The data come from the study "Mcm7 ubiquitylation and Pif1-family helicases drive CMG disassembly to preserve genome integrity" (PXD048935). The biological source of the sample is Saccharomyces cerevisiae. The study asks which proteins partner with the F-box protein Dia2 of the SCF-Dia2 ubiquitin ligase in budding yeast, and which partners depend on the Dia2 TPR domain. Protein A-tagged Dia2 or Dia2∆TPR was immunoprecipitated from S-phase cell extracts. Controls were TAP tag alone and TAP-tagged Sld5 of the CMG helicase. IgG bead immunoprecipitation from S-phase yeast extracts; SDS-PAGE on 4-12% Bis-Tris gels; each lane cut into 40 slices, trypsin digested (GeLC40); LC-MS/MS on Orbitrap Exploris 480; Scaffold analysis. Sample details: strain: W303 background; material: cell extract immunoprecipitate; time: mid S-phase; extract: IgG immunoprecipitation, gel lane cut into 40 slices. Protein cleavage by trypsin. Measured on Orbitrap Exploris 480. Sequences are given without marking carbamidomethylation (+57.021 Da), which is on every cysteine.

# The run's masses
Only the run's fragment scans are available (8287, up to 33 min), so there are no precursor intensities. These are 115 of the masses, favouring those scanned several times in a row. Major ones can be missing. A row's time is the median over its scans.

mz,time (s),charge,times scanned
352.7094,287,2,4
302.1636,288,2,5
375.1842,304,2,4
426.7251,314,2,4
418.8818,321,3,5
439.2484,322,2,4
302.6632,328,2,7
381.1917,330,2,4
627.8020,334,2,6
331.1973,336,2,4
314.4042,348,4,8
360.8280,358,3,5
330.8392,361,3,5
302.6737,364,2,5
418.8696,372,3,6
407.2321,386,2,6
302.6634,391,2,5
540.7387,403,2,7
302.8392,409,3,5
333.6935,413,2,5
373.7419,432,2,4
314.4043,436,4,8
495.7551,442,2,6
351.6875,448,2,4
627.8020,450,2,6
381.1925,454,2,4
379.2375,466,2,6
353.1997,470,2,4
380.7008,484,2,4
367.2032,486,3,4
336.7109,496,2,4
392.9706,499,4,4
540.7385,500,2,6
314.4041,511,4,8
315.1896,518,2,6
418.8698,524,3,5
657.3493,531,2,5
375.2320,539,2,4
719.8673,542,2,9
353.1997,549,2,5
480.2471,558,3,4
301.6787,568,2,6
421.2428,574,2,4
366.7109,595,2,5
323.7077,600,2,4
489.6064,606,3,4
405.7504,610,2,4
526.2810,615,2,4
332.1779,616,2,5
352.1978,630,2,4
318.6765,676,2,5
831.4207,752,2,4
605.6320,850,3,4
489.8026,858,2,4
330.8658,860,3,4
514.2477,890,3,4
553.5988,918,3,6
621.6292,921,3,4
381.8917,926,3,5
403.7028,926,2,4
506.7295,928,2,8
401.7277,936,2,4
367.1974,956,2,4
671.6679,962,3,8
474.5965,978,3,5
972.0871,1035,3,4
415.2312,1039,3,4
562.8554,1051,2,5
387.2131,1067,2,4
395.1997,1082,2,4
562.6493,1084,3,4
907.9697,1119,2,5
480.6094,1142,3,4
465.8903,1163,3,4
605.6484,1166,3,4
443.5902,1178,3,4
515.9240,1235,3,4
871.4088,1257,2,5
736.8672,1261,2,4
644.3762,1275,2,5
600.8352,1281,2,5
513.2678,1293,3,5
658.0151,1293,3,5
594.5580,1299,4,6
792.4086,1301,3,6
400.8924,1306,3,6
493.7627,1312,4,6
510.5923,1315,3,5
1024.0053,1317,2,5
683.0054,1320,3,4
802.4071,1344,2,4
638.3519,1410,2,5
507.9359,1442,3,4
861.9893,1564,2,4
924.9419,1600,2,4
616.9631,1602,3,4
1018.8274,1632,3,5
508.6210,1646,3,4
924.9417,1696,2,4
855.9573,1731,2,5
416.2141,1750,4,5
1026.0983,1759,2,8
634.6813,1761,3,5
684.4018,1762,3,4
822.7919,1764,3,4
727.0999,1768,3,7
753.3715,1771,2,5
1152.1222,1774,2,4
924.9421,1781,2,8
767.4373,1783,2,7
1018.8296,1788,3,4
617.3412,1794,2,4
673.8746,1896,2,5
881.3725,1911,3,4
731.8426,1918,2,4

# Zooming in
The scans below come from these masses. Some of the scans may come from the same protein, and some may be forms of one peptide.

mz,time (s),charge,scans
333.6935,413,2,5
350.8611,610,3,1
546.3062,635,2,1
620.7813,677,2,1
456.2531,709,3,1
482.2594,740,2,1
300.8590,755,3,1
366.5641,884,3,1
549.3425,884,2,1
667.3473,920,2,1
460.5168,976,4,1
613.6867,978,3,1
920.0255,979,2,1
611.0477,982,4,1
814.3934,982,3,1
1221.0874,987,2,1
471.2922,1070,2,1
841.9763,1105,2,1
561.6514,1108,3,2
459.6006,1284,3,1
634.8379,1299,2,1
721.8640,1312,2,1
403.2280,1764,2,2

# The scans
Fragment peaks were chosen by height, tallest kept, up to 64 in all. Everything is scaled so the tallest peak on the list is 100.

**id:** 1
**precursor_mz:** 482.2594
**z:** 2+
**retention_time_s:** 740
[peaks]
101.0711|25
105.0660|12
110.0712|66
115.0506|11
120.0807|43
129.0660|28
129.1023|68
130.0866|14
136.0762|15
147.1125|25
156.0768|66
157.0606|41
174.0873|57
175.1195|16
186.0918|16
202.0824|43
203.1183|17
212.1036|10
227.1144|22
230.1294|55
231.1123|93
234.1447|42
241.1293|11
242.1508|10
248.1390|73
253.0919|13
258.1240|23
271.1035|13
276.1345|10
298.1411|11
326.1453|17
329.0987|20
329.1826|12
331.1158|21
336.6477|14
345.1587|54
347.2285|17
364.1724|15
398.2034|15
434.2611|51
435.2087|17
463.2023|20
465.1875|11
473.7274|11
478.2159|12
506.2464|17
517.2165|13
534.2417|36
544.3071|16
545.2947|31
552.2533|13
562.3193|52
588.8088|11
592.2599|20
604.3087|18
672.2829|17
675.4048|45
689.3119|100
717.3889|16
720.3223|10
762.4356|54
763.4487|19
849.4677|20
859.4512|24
Assignment: NSSLQSLSK
Assignment confidence: 0.99
Lower-ranked matches: none found
Interpreted peaks: 129.1023 = y1-H2O, 174.0873 = a2, 762.4356 = y7, 562.3193 = y5, 434.2611 = y4, 675.4048 = y6, 202.0824 = b2, 234.1447 = y2, 545.2947 = y5-NH3, 147.1125 = y1, 101.0711 = Imm-Q, 849.4677 = y8, 347.2285 = y3, 544.3071 = y5-H2O, 130.0866 = y1-NH3, 271.1035 = b3-H2O, 329.1826 = internal SLQ

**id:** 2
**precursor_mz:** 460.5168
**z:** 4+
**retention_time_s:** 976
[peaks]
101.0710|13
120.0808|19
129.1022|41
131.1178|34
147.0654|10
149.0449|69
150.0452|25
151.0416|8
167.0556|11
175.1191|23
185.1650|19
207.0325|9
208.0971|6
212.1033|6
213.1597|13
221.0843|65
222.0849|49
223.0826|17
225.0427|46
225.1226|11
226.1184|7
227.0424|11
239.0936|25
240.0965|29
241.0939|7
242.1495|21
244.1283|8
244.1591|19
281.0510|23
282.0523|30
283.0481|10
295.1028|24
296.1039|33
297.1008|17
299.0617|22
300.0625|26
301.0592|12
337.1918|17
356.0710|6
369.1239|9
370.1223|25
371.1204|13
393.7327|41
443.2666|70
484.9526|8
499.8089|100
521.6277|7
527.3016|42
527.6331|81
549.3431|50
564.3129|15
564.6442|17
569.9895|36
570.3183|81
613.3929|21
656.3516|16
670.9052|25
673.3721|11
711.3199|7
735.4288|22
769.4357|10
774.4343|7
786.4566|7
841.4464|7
Assignment: LQQEDKVIVLGEGVRR
Assignment confidence: 0.99
Lower-ranked matches: none found
Interpreted peaks: 499.8089 = y9++, 443.2666 = y8++, 549.3431 = y10++, 527.3016 = b9++, 393.7327 = y7++, 670.9052 = y12++, 175.1191 = y1, 735.4288 = y13++, 613.3929 = y11++, 242.1495 = b2, 244.1591 = y4++, 337.1918 = y6++, 656.3516 = y6-NH3, 101.0710 = Imm-Q, 673.3721 = y6, 225.1226 = b2-NH3, 769.4357 = y7-NH3, 786.4566 = y7, 841.4464 = b7

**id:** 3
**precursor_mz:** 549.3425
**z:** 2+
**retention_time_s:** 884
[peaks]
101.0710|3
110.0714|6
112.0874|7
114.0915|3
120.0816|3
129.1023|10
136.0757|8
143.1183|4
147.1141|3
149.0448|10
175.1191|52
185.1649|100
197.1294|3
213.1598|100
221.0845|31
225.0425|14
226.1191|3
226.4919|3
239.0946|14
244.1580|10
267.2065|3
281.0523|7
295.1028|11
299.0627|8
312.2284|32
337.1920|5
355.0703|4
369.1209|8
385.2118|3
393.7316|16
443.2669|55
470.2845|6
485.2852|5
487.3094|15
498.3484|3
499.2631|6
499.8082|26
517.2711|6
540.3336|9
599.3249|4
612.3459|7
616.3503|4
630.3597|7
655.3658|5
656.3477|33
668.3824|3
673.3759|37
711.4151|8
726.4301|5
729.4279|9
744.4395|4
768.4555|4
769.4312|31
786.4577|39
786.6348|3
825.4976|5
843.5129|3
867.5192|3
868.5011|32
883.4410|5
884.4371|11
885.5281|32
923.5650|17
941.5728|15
Relative to scan 2, this peptide measures about 741.37 Da lighter. The peaks in common include scan 2's y1, y6, y6++, y7, y7++, y8++ and y9++.
Assignment: VIVLGEGVRR
Assignment confidence: 0.99
Lower-ranked matches: none found
Interpreted peaks: 185.1649 = a2, 213.1598 = b2, 443.2669 = y8++, 175.1191 = y1, 786.4577 = y7, 673.3759 = y6, 656.3477 = y6-NH3, 868.5011 = y8-NH3, 312.2284 = b3, 885.5281 = y8, 769.4312 = y7-NH3, 499.8082 = y9++, 923.5650 = b9, 393.7316 = y7++, 487.3094 = y4, 540.3336 = precursor-H2O++, 112.0874 = Imm-R-NH3, 470.2845 = y4-NH3, 337.1920 = y6++, 655.3658 = y6-H2O, 599.3249 = y5-NH3, 768.4555 = y7-H2O, 616.3503 = y5, 867.5192 = y8-H2O

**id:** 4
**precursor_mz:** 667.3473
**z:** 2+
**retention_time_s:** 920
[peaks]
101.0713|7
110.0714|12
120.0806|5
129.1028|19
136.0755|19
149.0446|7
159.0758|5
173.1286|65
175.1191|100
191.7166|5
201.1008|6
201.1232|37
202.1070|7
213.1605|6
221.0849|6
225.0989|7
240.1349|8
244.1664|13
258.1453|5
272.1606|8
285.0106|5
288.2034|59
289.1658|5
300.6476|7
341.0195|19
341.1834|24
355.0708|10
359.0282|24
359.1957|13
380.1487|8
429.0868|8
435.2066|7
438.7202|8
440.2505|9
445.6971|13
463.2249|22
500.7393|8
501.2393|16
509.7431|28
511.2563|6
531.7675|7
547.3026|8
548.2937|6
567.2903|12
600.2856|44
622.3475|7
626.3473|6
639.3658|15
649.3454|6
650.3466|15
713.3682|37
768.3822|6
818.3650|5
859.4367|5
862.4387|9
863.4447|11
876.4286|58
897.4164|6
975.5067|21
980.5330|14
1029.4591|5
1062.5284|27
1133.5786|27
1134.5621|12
Assignment: SLASVYLHSSNR
Assignment confidence: 0.99
Lower-ranked matches: none found
Interpreted peaks: 175.1191 = y1, 173.1286 = a2, 876.4286 = y7, 600.2856 = y5, 713.3682 = y6, 201.1232 = b2, 1062.5284 = y9, 1133.5786 = y10, 341.1834 = b4-H2O, 463.2249 = y4, 975.5067 = y8, 136.0755 = Imm-Y, 244.1664 = a3, 359.1957 = b4, 567.2903 = y10++, 110.0714 = Imm-H, 440.2505 = b5-H2O, 272.1606 = b3, 240.1349 = internal ASV-H2O, 438.7202 = y7++, 531.7675 = y9++, 225.0989 = internal HS, 258.1453 = internal ASV, 289.1658 = y2, 159.0758 = internal AS

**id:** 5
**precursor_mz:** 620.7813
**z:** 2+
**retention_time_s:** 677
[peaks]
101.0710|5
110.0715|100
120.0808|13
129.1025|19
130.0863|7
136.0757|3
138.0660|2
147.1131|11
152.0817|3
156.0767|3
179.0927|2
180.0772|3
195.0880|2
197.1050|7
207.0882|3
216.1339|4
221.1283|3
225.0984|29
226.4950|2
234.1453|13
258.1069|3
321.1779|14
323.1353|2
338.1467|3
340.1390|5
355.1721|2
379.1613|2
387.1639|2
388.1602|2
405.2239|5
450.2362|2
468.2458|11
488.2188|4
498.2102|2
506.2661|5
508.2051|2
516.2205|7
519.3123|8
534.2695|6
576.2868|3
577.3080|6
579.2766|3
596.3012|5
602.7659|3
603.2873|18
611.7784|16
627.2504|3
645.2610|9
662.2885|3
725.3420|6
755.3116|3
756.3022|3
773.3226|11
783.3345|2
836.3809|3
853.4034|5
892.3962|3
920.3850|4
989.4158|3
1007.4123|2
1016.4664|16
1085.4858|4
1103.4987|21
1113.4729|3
Assignment: HSYQEQFSSK
Assignment confidence: 0.99
Lower-ranked matches: none found
Interpreted peaks: 110.0715 = Imm-H, 225.0984 = b2, 1103.4987 = y9, 129.1025 = y1-H2O, 1016.4664 = y8, 611.7784 = precursor-H2O++, 321.1779 = y3, 234.1453 = y2, 120.0808 = Imm-F, 773.3226 = b6, 147.1131 = y1, 468.2458 = y4, 645.2610 = b5, 516.2205 = b4, 130.0863 = y1-NH3, 197.1050 = a2, 725.3420 = y6, 596.3012 = y5, 101.0710 = Imm-Q, 853.4034 = y7, 216.1339 = y2-H2O, 920.3850 = b7, 1085.4858 = y9-H2O, 836.3809 = y7-NH3, 989.4158 = b8-H2O, 579.2766 = y5-NH3, 627.2504 = b5-H2O, 755.3116 = b6-H2O, 258.1069 = internal QE, 136.0757 = Imm-Y, 892.3962 = a7, 207.0882 = b2-H2O, 756.3022 = b6-NH3, 387.1639 = b6++, 323.1353 = b5++, 1007.4123 = b8, 450.2362 = y4-H2O, 508.2051 = internal SYQE, 498.2102 = b4-H2O, 388.1602 = b3, 379.1613 = internal SYQ

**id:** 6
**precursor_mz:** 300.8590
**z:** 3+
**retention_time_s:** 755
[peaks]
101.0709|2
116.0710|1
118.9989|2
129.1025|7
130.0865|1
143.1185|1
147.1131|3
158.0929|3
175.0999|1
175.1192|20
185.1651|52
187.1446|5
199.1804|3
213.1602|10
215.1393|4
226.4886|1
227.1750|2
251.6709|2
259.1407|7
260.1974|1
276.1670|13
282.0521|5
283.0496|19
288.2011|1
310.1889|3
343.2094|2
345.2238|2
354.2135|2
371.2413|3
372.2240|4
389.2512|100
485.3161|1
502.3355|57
Assignment: QAAKLLTR
Assignment confidence: 0.85
Lower-ranked matches: none found
Interpreted peaks: 389.2512 = y3, 502.3355 = y4, 175.1192 = y1, 276.1670 = y2, 259.1407 = y2-NH3, 187.1446 = internal LT-CO, 372.2240 = y3-NH3, 215.1393 = internal LT, 371.2413 = y3-H2O, 199.1804 = internal LL-CO, 158.0929 = y1-NH3, 251.6709 = y4++, 227.1750 = internal LL, 101.0709 = a1

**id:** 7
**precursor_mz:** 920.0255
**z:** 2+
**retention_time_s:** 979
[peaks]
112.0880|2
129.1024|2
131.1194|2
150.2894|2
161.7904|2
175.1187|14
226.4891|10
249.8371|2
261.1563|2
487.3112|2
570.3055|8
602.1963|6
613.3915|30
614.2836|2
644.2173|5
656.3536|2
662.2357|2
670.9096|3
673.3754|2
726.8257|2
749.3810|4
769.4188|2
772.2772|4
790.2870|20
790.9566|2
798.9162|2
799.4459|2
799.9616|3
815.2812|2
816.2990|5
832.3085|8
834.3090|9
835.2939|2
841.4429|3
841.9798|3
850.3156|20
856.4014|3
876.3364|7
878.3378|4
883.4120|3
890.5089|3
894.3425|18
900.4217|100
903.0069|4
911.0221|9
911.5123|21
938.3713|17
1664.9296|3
Same neutral mass as scan 2, in a different charge state and at about the same time. Shared peaks include that scan's b7, y1, y6, y11++ and y12++.
Assignment: LQQEDKVIVLGEGVRR
Assignment confidence: 0.90
Lower-ranked matches: none found
Interpreted peaks: 613.3915 = y11++, 911.5123 = precursor-NH3++, 175.1187 = y1, 911.0221 = precursor-H2O++, 841.4429 = b7, 1664.9296 = b15, 670.9096 = y12++, 656.3536 = y6-NH3, 799.4459 = y14++, 614.2836 = b5, 769.4188 = y7-NH3, 487.3112 = y4, 673.3754 = y6, 790.9566 = y14-NH3++, 112.0880 = Imm-R-NH3

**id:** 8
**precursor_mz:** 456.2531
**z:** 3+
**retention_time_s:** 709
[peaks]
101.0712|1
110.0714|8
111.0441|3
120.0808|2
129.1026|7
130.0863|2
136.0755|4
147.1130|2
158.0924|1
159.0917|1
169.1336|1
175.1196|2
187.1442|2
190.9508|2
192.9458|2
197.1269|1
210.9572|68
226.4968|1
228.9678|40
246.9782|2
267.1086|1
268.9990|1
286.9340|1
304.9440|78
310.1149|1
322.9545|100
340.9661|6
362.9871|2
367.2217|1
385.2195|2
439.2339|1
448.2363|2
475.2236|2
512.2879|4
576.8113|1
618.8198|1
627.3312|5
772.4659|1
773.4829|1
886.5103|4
Assignment: LTEHNLNRLEK
Assignment confidence: 0.90
Lower-ranked matches: none found
Interpreted peaks: 110.0714 = Imm-H, 129.1026 = y1-H2O, 627.3312 = y10++, 512.2879 = y8++, 886.5103 = y7, 187.1442 = a2, 130.0863 = y1-NH3, 147.1130 = y1, 772.4659 = y6, 576.8113 = y9++, 197.1269 = b2-H2O, 618.8198 = y10-NH3++

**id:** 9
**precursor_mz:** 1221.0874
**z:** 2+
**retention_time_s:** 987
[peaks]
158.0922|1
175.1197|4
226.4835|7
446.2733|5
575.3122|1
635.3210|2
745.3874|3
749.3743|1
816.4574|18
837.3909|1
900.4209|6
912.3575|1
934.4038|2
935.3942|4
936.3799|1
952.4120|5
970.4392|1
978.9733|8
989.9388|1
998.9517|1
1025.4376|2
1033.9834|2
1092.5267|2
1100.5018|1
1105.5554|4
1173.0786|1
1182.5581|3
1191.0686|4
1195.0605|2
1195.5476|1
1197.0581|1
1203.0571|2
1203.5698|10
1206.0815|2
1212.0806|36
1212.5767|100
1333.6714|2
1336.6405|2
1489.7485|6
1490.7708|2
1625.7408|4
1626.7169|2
Assignment: QINEHSQDRVESSDIQEALSR
Assignment confidence: 0.99
Lower-ranked matches: none found
Interpreted peaks: 1212.5767 = precursor-NH3++, 1212.0806 = precursor-H2O++, 816.4574 = y7, 978.9733 = y17++, 1489.7485 = y13, 952.4120 = b8, 446.2733 = y4, 1105.5554 = y10, 175.1197 = y1, 1625.7408 = b14, 935.3942 = b8-NH3, 745.3874 = y13++, 1336.6405 = b11, 1333.6714 = y12, 934.4038 = b8-H2O, 1033.9834 = b18++, 575.3122 = y5, 1100.5018 = y19++, 989.9388 = b17-NH3++, 837.3909 = b7, 158.0922 = y1-NH3

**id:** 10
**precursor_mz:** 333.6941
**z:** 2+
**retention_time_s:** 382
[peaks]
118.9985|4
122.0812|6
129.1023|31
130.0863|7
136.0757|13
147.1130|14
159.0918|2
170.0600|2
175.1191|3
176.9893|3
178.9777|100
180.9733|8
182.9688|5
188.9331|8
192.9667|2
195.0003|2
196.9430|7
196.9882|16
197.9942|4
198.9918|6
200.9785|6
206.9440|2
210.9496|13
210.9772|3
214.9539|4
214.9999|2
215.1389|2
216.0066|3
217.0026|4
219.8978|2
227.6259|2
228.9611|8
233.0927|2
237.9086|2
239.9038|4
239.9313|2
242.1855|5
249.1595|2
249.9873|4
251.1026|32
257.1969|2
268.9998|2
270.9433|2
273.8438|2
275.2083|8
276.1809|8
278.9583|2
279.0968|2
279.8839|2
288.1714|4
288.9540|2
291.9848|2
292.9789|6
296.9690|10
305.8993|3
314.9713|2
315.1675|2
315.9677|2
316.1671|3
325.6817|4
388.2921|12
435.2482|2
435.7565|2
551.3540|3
Assignment: unassigned

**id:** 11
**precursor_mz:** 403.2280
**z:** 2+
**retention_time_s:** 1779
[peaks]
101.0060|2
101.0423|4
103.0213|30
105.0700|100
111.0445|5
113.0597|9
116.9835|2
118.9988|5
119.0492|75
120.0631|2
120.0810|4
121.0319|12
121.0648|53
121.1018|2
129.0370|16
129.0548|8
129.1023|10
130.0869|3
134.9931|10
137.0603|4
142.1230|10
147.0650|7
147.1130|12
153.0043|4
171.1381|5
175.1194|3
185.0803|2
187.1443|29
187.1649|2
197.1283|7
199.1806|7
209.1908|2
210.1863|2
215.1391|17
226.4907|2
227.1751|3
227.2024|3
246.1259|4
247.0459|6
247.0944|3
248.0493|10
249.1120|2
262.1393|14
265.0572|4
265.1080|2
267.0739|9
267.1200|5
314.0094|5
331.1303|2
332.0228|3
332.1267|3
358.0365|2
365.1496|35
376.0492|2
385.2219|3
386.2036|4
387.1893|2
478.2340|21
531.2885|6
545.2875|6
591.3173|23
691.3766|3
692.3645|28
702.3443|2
Assignment: no confident match

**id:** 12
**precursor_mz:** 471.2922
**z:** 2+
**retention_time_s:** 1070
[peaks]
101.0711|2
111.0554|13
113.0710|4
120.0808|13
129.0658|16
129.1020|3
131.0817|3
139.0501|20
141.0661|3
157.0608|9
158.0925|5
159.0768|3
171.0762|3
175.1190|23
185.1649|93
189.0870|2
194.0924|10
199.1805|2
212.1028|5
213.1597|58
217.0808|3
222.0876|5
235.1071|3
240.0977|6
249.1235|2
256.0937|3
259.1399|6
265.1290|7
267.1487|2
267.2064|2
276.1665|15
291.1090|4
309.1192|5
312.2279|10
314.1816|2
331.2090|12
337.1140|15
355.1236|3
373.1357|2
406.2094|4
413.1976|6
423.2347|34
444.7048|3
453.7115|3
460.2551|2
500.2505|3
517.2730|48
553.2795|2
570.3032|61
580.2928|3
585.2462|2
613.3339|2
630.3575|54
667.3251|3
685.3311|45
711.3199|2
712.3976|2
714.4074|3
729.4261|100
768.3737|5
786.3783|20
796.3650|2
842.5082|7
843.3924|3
Relative to scan 3, this peptide measures about 156.10 Da lighter. Recurring here: scan 3's b2, b3 and y1. Moved by the same mass, divided by the ion's charge: that scan's y4 to 331.2090 (y3 here), y5 to 460.2551 (y4 here), y6 to 517.2730 (y5 here), y6++ to 259.1399 (y5++ here), y7 to 630.3575 (y6 here).
Assignment: VIVLGEGVR
Assignment confidence: 0.99
Lower-ranked matches: none found
Interpreted peaks: 729.4261 = y7, 185.1649 = a2, 213.1597 = b2, 630.3575 = y6, 517.2730 = y5, 175.1190 = y1, 331.2090 = y3, 312.2279 = b3, 842.5082 = y8, 259.1399 = y5++, 158.0925 = y1-NH3, 500.2505 = y5-NH3, 460.2551 = y4, 712.3976 = y7-NH3, 613.3339 = y6-NH3, 314.1816 = y3-NH3

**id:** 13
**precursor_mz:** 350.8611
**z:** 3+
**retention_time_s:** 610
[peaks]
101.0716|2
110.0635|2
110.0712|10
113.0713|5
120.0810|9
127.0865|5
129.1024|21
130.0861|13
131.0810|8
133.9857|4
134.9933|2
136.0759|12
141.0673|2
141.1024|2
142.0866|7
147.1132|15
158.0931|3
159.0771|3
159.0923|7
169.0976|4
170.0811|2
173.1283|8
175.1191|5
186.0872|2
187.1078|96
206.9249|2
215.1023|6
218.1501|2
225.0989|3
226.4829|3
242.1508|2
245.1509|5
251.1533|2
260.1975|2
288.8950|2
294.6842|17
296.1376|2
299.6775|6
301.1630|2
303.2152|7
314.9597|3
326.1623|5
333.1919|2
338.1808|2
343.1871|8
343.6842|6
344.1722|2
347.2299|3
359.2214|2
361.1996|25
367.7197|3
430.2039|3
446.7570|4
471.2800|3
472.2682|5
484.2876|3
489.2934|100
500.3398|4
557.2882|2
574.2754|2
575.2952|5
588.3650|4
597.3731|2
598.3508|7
Assignment: GTSAHLHSLK
Assignment confidence: 0.90
Lower-ranked matches: none found
Interpreted peaks: 129.1024 = y1-H2O, 147.1132 = y1, 130.0861 = y1-NH3, 110.0712 = Imm-H, 131.0810 = a2, 446.7570 = y8++, 159.0771 = b2, 367.7197 = y6++, 484.2876 = y4, 347.2299 = y3, 597.3731 = y5, 260.1975 = y2, 141.0673 = b2-H2O

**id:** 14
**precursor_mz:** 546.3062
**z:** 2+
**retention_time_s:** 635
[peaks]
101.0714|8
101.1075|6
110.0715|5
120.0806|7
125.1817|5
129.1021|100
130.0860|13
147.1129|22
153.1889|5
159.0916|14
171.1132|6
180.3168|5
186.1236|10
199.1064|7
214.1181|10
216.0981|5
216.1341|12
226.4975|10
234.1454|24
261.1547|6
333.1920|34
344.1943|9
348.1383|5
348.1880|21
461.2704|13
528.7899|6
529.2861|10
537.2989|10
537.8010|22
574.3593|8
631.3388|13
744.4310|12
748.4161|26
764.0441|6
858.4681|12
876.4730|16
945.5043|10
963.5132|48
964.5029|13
Assignment: KSQSSLLNSK
Assignment confidence: 0.99
Lower-ranked matches: none found
Interpreted peaks: 129.1021 = y1-H2O, 963.5132 = y9, 748.4161 = y7, 234.1454 = y2, 147.1129 = y1, 537.8010 = precursor-NH3++, 348.1880 = y3, 876.4730 = y8, 631.3388 = b6, 130.0860 = y1-NH3, 461.2704 = y4, 858.4681 = b8, 744.4310 = b7, 216.1341 = b2, 537.2989 = precursor-H2O++, 945.5043 = b9, 344.1943 = b3, 101.0714 = Imm-Q, 574.3593 = y5, 199.1064 = b2-NH3, 101.1075 = a1, 216.0981 = internal SQ

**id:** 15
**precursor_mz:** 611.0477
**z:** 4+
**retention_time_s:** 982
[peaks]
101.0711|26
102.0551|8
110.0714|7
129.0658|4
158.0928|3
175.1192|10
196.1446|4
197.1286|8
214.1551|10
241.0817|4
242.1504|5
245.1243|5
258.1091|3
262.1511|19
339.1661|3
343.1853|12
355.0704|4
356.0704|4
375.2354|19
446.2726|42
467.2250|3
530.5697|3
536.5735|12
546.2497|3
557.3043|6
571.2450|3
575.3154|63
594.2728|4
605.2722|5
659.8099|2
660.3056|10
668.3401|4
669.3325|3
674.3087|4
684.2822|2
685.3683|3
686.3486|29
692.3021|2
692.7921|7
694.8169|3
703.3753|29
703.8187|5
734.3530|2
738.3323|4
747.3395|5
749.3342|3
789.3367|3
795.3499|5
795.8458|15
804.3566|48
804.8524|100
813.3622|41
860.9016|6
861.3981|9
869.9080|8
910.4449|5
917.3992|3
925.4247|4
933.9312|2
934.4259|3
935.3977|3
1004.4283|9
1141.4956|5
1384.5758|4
The same neutral mass as scan 9, at another charge and at about the same time. Recurring here: that scan's y1, y4 and y5.
Assignment: QINEHSQDRVESSDIQEALSR
Assignment confidence: 0.90
Lower-ranked matches: none found
Interpreted peaks: 804.8524 = b14-NH3++, 575.3154 = y5, 804.3566 = b14-H2O++, 446.2726 = y4, 813.3622 = b14++, 686.3486 = y6-NH3, 703.3753 = y6, 101.0711 = a1, 375.2354 = y3, 262.1511 = y2, 343.1853 = y6-H2O++, 175.1192 = y1, 214.1551 = a2, 660.3056 = b11-NH3++, 861.3981 = b15-NH3++, 102.0551 = Imm-E, 869.9080 = b15++, 110.0714 = Imm-H, 557.3043 = y5-H2O, 860.9016 = b15-H2O++, 245.1243 = y2-NH3, 910.4449 = y16++, 605.2722 = b5-NH3, 703.8187 = b12-NH3++, 242.1504 = b2, 747.3395 = b13-NH3++, 925.4247 = b16-NH3++, 258.1091 = internal QE, 685.3683 = y6-H2O, 339.1661 = b3-NH3, 934.4259 = b16++ 13C, 546.2497 = b9-NH3++, 467.2250 = b4-H2O, 158.0928 = y1-NH3, 659.8099 = b11-H2O++, 933.9312 = b16++, 692.3021 = b6-NH3

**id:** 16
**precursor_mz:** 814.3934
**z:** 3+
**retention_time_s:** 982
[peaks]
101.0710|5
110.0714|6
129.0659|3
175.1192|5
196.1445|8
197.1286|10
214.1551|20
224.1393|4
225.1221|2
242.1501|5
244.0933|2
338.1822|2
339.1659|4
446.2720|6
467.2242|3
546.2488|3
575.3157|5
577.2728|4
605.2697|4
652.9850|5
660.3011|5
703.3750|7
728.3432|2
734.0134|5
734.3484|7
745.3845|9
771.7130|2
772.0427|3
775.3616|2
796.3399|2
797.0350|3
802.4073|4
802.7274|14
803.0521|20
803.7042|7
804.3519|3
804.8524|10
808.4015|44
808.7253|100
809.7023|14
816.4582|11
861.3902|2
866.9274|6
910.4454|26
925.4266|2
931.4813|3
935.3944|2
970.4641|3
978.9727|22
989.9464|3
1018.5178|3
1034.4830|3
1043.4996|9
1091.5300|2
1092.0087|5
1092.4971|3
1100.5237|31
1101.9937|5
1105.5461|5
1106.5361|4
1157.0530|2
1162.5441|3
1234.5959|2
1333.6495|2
Same neutral mass as scan 9, in a different charge state and at about the same time. The peaks in common include that scan's y4, y5, y7, y10, y12, y13++, y17++ and y19++.
Assignment: QINEHSQDRVESSDIQEALSR
Assignment confidence: 0.99
Lower-ranked matches: none found
Interpreted peaks: 808.7253 = precursor-NH3+++, 1100.5237 = y19++, 910.4454 = y16++, 978.9727 = y17++, 214.1551 = a2, 816.4582 = y7, 804.8524 = b14-NH3++, 745.3845 = y13++, 1043.4996 = y18++, 734.3484 = y19+++ 13C, 703.3750 = y6, 866.9274 = y15++, 446.2720 = y4, 110.0714 = Imm-H, 660.3011 = b11-NH3++, 1105.5461 = y10, 175.1192 = y1, 242.1501 = b2, 101.0710 = a1, 575.3157 = y5, 734.0134 = y19+++, 1092.0087 = y19-NH3++, 224.1393 = b2-H2O, 339.1659 = b3-NH3, 605.2697 = b5-NH3, 804.3519 = b14-H2O++, 546.2488 = b9-NH3++, 772.0427 = y20+++ 13C, 970.4641 = y17-NH3++, 467.2242 = b4-H2O, 1018.5178 = y9, 931.4813 = y8, 989.9464 = b17-NH3++, 1034.4830 = y18-H2O++, 861.3902 = b15-NH3++, 338.1822 = b3-H2O, 225.1221 = b2-NH3, 1234.5959 = y11, 925.4266 = b16-NH3++, 1157.0530 = y20++, 935.3944 = b8-NH3, 771.7130 = y20+++, 1333.6495 = y12, 244.0933 = internal NE

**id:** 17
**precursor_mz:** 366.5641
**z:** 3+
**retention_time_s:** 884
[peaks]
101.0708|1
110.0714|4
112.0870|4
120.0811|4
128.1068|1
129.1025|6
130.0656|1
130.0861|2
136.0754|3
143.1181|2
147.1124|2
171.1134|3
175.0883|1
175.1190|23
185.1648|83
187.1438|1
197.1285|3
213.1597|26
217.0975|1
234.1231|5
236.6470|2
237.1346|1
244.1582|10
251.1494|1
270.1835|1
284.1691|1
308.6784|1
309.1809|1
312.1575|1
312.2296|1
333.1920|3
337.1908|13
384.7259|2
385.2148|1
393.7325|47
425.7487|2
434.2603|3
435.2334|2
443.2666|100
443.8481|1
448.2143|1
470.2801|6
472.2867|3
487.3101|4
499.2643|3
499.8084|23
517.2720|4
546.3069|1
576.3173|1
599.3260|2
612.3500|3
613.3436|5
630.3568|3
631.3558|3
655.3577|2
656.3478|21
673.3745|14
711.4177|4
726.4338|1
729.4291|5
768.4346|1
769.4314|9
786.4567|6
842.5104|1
Same neutral mass as scan 3, at another charge and at about the same time. The peaks in common include scan 3's y1, y4, y6, y6++, y7, y7++, y8++ and y9++.
Assignment: VIVLGEGVRR
Assignment confidence: 0.99
Lower-ranked matches: none found
Interpreted peaks: 443.2666 = y8++, 185.1648 = a2, 393.7325 = y7++, 213.1597 = b2, 499.8084 = y9++, 175.1190 = y1, 656.3478 = y6-NH3, 673.3745 = y6, 337.1908 = y6++, 244.1582 = y4++, 769.4314 = y7-NH3, 470.2801 = y4-NH3, 786.4567 = y7, 112.0870 = Imm-R-NH3, 487.3101 = y4, 434.2603 = y8-H2O++, 171.1134 = internal LG, 655.3577 = y6-H2O, 599.3260 = y5-NH3, 143.1181 = internal LG-CO, 384.7259 = y7-H2O++, 270.1835 = internal VLG, 312.2296 = b3, 385.2148 = y7-NH3++, 308.6784 = y5++

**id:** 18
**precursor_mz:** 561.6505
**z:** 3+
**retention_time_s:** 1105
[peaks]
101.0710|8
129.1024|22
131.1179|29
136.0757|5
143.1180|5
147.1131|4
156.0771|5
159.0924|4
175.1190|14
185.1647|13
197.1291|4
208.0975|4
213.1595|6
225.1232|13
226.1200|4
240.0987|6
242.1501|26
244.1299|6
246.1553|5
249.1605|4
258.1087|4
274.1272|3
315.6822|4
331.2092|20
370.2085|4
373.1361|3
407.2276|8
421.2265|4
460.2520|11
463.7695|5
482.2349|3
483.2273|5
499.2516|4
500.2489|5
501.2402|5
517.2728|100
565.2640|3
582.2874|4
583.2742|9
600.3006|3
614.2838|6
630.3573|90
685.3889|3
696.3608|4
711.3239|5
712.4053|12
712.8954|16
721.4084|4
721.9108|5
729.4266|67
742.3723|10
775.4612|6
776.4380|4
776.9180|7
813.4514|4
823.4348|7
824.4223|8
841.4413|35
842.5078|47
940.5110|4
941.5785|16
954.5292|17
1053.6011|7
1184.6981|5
Relative to scan 7, this peptide measures about 156.11 Da lighter. The peaks in common include that scan's b5, b7 and y1. Shifted by that mass, divided by the ion's charge: that scan's y4 to 331.2092 (y3 here), y6 to 517.2728 (y5 here), y14++ to 721.4084 (y13++ here).
Assignment: LQQEDKVIVLGEGVR
Assignment confidence: 0.99
Lower-ranked matches: none found
Interpreted peaks: 517.2728 = y5, 630.3573 = y6, 729.4266 = y7, 842.5078 = y8, 841.4413 = b7, 242.1501 = b2, 331.2092 = y3, 954.5292 = b8, 712.8954 = y13-NH3++, 941.5785 = y9, 175.1190 = y1, 185.1647 = internal VI-CO, 225.1232 = b2-NH3, 712.4053 = y7-NH3, 460.2520 = y4, 742.3723 = b6, 101.0710 = Imm-Q, 824.4223 = b7-NH3, 823.4348 = b7-H2O, 776.9180 = y14-NH3++, 1053.6011 = b9, 614.2838 = b5, 213.1595 = internal VI, 244.1299 = internal DK, 240.0987 = internal QE-H2O, 500.2489 = y5-NH3, 1184.6981 = y11, 721.9108 = y13++ 13C, 370.2085 = b3, 721.4084 = y13++, 813.4514 = a7, 499.2516 = b4, 315.6822 = y6++, 258.1087 = internal QE, 421.2265 = b7++, 373.1361 = internal QED

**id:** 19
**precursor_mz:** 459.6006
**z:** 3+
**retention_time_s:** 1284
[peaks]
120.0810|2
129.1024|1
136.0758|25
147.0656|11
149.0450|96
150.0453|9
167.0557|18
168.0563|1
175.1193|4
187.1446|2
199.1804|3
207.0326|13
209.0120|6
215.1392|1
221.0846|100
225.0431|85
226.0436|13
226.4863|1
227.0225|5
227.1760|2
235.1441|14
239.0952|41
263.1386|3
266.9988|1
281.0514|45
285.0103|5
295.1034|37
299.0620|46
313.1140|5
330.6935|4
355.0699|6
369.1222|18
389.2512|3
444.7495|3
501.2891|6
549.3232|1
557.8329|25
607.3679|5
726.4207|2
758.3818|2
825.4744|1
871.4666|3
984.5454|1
Assignment: YVLLLDRDITR
Assignment confidence: 0.90
Lower-ranked matches: none found
Interpreted peaks: 557.8329 = y9++, 136.0758 = Imm-Y, 235.1441 = a2, 501.2891 = y8++, 607.3679 = y10++, 175.1193 = y1, 330.6935 = y5++, 444.7495 = y7++, 871.4666 = y7-NH3, 389.2512 = y3, 263.1386 = b2, 758.3818 = y6-NH3, 984.5454 = y8-NH3, 549.3232 = y9-NH3++

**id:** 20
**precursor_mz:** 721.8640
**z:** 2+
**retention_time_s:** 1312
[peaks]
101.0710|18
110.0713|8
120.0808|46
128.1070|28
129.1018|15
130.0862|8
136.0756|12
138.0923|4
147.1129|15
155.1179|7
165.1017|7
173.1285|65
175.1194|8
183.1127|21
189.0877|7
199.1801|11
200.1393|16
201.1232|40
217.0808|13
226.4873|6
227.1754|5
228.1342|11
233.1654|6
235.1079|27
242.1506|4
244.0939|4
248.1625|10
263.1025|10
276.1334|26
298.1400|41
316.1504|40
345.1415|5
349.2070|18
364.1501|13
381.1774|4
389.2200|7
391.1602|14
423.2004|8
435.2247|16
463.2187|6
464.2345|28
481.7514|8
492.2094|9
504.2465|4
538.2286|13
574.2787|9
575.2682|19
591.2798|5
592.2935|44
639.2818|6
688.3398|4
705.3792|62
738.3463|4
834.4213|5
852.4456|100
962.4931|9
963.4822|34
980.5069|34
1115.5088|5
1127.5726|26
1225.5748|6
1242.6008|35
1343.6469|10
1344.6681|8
Assignment: VTDFQFIQDTTK
Assignment confidence: 0.99
Lower-ranked matches: none found
Interpreted peaks: 852.4456 = y7, 173.1285 = a2, 705.3792 = y6, 120.0808 = Imm-F, 592.2935 = y5, 298.1400 = b3-H2O, 201.1232 = b2, 316.1504 = b3, 1242.6008 = y10, 980.5069 = y8, 963.4822 = y8-NH3, 464.2345 = y4, 235.1079 = internal DF-CO, 276.1334 = internal FQ, 1127.5726 = y9, 183.1127 = b2-H2O, 575.2682 = y5-NH3, 349.2070 = y3, 101.0710 = Imm-Q, 435.2247 = a4, 129.1018 = y1-H2O, 147.1129 = y1, 391.1602 = internal DFQ, 217.0808 = internal TD, 538.2286 = internal DFQF, 364.1501 = internal TDF, 263.1025 = internal DF, 1343.6469 = y11, 248.1625 = y2, 574.2787 = y5-H2O, 492.2094 = internal TDFQ, 962.4931 = y8-H2O, 481.7514 = y8-H2O++, 423.2004 = internal FQF, 130.0862 = y1-NH3, 389.2200 = internal QFI, 189.0877 = internal TD-CO, 1225.5748 = y10-NH3, 463.2187 = b4, 345.1415 = internal QDT, 591.2798 = b5, 504.2465 = internal FIQD, 738.3463 = b6, 242.1506 = internal IQ, 244.0939 = internal QD

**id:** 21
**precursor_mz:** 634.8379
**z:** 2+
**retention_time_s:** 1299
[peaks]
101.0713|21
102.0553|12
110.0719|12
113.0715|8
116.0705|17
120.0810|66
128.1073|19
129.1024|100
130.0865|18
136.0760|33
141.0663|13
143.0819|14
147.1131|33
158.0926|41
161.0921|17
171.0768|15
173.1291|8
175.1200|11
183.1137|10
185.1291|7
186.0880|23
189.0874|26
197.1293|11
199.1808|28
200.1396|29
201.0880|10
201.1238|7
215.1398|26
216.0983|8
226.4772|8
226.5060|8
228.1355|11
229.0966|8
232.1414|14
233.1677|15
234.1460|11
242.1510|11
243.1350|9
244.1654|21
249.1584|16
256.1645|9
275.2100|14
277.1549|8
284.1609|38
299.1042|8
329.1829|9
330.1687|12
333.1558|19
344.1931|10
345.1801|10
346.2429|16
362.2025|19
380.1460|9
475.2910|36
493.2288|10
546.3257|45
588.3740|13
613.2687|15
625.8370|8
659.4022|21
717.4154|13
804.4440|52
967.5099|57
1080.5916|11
Assignment: STIYSEILQSK
Assignment confidence: 0.99
Lower-ranked matches: none found
Interpreted peaks: 129.1024 = y1-H2O, 967.5099 = y8, 804.4440 = y7, 284.1609 = b3-H2O, 475.2910 = y4, 147.1131 = y1, 136.0760 = Imm-Y, 189.0874 = b2, 101.0713 = Imm-Q, 362.2025 = y3, 130.0865 = y1-NH3, 161.0921 = a2, 171.0768 = b2-H2O, 588.3740 = y5, 717.4154 = y6, 330.1687 = internal SEI, 102.0553 = Imm-E, 234.1460 = y2, 1080.5916 = y9, 344.1931 = y3-H2O, 493.2288 = internal IYSE, 345.1801 = y3-NH3, 329.1829 = internal LQS, 380.1460 = internal YSE, 625.8370 = precursor-H2O++

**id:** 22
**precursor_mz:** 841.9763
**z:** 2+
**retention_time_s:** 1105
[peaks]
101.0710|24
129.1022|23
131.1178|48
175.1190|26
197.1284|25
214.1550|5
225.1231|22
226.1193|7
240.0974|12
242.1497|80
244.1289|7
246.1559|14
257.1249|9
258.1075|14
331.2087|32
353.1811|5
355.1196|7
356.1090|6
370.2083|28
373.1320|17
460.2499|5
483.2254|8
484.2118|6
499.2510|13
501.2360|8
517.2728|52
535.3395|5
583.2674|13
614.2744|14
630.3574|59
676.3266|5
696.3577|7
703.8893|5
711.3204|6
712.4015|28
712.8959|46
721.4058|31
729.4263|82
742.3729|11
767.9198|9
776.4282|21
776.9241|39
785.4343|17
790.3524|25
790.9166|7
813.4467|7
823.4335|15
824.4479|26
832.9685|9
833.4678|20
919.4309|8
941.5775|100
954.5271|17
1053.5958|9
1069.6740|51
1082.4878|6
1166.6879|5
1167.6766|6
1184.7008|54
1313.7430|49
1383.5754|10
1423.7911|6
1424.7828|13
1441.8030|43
Same neutral mass as scan 18, at another charge and at about the same time. Recurring here: scan 18's y3, y4, y5, y6, y7, y9, y11 and y13++.
Assignment: LQQEDKVIVLGEGVR
Assignment confidence: 0.99
Lower-ranked matches: none found
Interpreted peaks: 941.5775 = y9, 729.4263 = y7, 242.1497 = b2, 630.3574 = y6, 1184.7008 = y11, 517.2728 = y5, 1069.6740 = y10, 1313.7430 = y12, 712.8959 = y13-NH3++, 1441.8030 = y13, 776.9241 = y14-NH3++, 331.2087 = y3, 721.4058 = y13++, 370.2083 = b3, 712.4015 = y7-NH3, 175.1190 = y1, 101.0710 = Imm-Q, 225.1231 = b2-NH3, 776.4282 = y14-H2O++, 833.4678 = precursor-NH3++, 785.4343 = y14++, 954.5271 = b8, 823.4335 = b7-H2O, 258.1075 = internal QE, 614.2744 = b5, 499.2510 = b4, 1424.7828 = y13-NH3, 240.0974 = internal QE-H2O, 742.3729 = b6, 832.9685 = precursor-H2O++, 257.1249 = internal QQ, 1053.5958 = b9, 244.1289 = internal DK, 1167.6766 = y11-NH3, 1423.7911 = y13-H2O, 1166.6879 = b10, 460.2499 = y4, 353.1811 = b3-NH3, 214.1550 = a2, 535.3395 = y10++

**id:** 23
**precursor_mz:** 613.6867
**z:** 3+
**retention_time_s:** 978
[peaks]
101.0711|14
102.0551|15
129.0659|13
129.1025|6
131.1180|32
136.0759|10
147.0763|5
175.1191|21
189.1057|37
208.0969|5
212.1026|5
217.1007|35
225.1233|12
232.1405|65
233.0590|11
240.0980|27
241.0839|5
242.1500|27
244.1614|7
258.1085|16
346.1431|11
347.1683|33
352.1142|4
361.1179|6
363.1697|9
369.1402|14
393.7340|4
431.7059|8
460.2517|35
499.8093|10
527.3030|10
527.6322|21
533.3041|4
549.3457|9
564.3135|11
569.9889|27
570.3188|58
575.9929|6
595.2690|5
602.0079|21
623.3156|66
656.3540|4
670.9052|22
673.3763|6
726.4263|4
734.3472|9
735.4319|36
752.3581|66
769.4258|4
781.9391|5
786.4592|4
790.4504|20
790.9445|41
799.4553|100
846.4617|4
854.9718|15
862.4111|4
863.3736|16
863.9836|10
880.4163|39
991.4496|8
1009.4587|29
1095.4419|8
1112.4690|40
Same neutral mass as scan 2, in a different charge state and at about the same time. Shared peaks include that scan's y4++, y6, y7, y7++, y9++, y10++, y12++ and y13++.
Assignment: LQQEDKVIVLGEGVRR
Assignment confidence: 0.99
Lower-ranked matches: none found
Interpreted peaks: 799.4553 = y14++, 790.9445 = y14-NH3++, 735.4319 = y13++, 242.1500 = b2, 670.9052 = y12++, 175.1191 = y1, 790.4504 = y14-H2O++, 854.9718 = y15-NH3++, 102.0551 = Imm-E, 101.0711 = Imm-Q, 225.1233 = b2-NH3, 527.3030 = b9++, 499.8093 = y9++, 549.3457 = y10++, 244.1614 = y4++, 673.3763 = y6, 575.9929 = y15+++, 726.4263 = y13-H2O++, 533.3041 = y14+++, 656.3540 = y6-NH3, 393.7340 = y7++, 786.4592 = y7, 769.4258 = y7-NH3

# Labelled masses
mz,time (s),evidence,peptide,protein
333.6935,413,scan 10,unknown,-
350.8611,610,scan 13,GTSAHLHSLK,SBE22
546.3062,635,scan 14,KSQSSLLNSK,SBE22
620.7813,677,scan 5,HSYQEQFSSK,SBE22
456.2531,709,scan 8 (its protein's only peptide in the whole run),LTEHNLNRLEK,LYS14 (rests on one peptide)
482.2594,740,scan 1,NSSLQSLSK,SBE22
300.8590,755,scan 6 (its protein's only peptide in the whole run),QAAKLLTR,COX15 (rests on one peptide)
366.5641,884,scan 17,VIVLGEGVRR,MCM4
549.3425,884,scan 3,VIVLGEGVRR,MCM4
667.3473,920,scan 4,SLASVYLHSSNR,SBE22
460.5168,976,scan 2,LQQEDKVIVLGEGVRR,MCM4
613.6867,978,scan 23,LQQEDKVIVLGEGVRR,MCM4
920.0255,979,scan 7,LQQEDKVIVLGEGVRR,MCM4
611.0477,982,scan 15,QINEHSQDRVESSDIQEALSR,MCM4
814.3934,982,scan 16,QINEHSQDRVESSDIQEALSR,MCM4
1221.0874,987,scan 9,QINEHSQDRVESSDIQEALSR,MCM4
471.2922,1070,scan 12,VIVLGEGVR,MCM4
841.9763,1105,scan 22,LQQEDKVIVLGEGVR,MCM4
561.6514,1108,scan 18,LQQEDKVIVLGEGVR,MCM4
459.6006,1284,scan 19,YVLLLDRDITR,SBE22
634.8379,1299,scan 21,STIYSEILQSK,SBE22
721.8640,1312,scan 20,VTDFQFIQDTTK,SBE22
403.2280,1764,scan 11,unknown,-

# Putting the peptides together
- Scans 1, 4, 5, 13, 14, 19, 20 and 21: 8 peptides of Protein SBE22 (SBE22, P38814). These scans cover residues 8-17, 216-235, 424-447, 544-563 and 576-586 of its 852 residues.
- Scans 2, 3, 7, 9, 12, 15, 16, 17, 18, 22 and 23: 5 peptides of DNA replication licensing factor MCM4 (MCM4, P30665). These scans cover residues 889-925 of its 933 residues.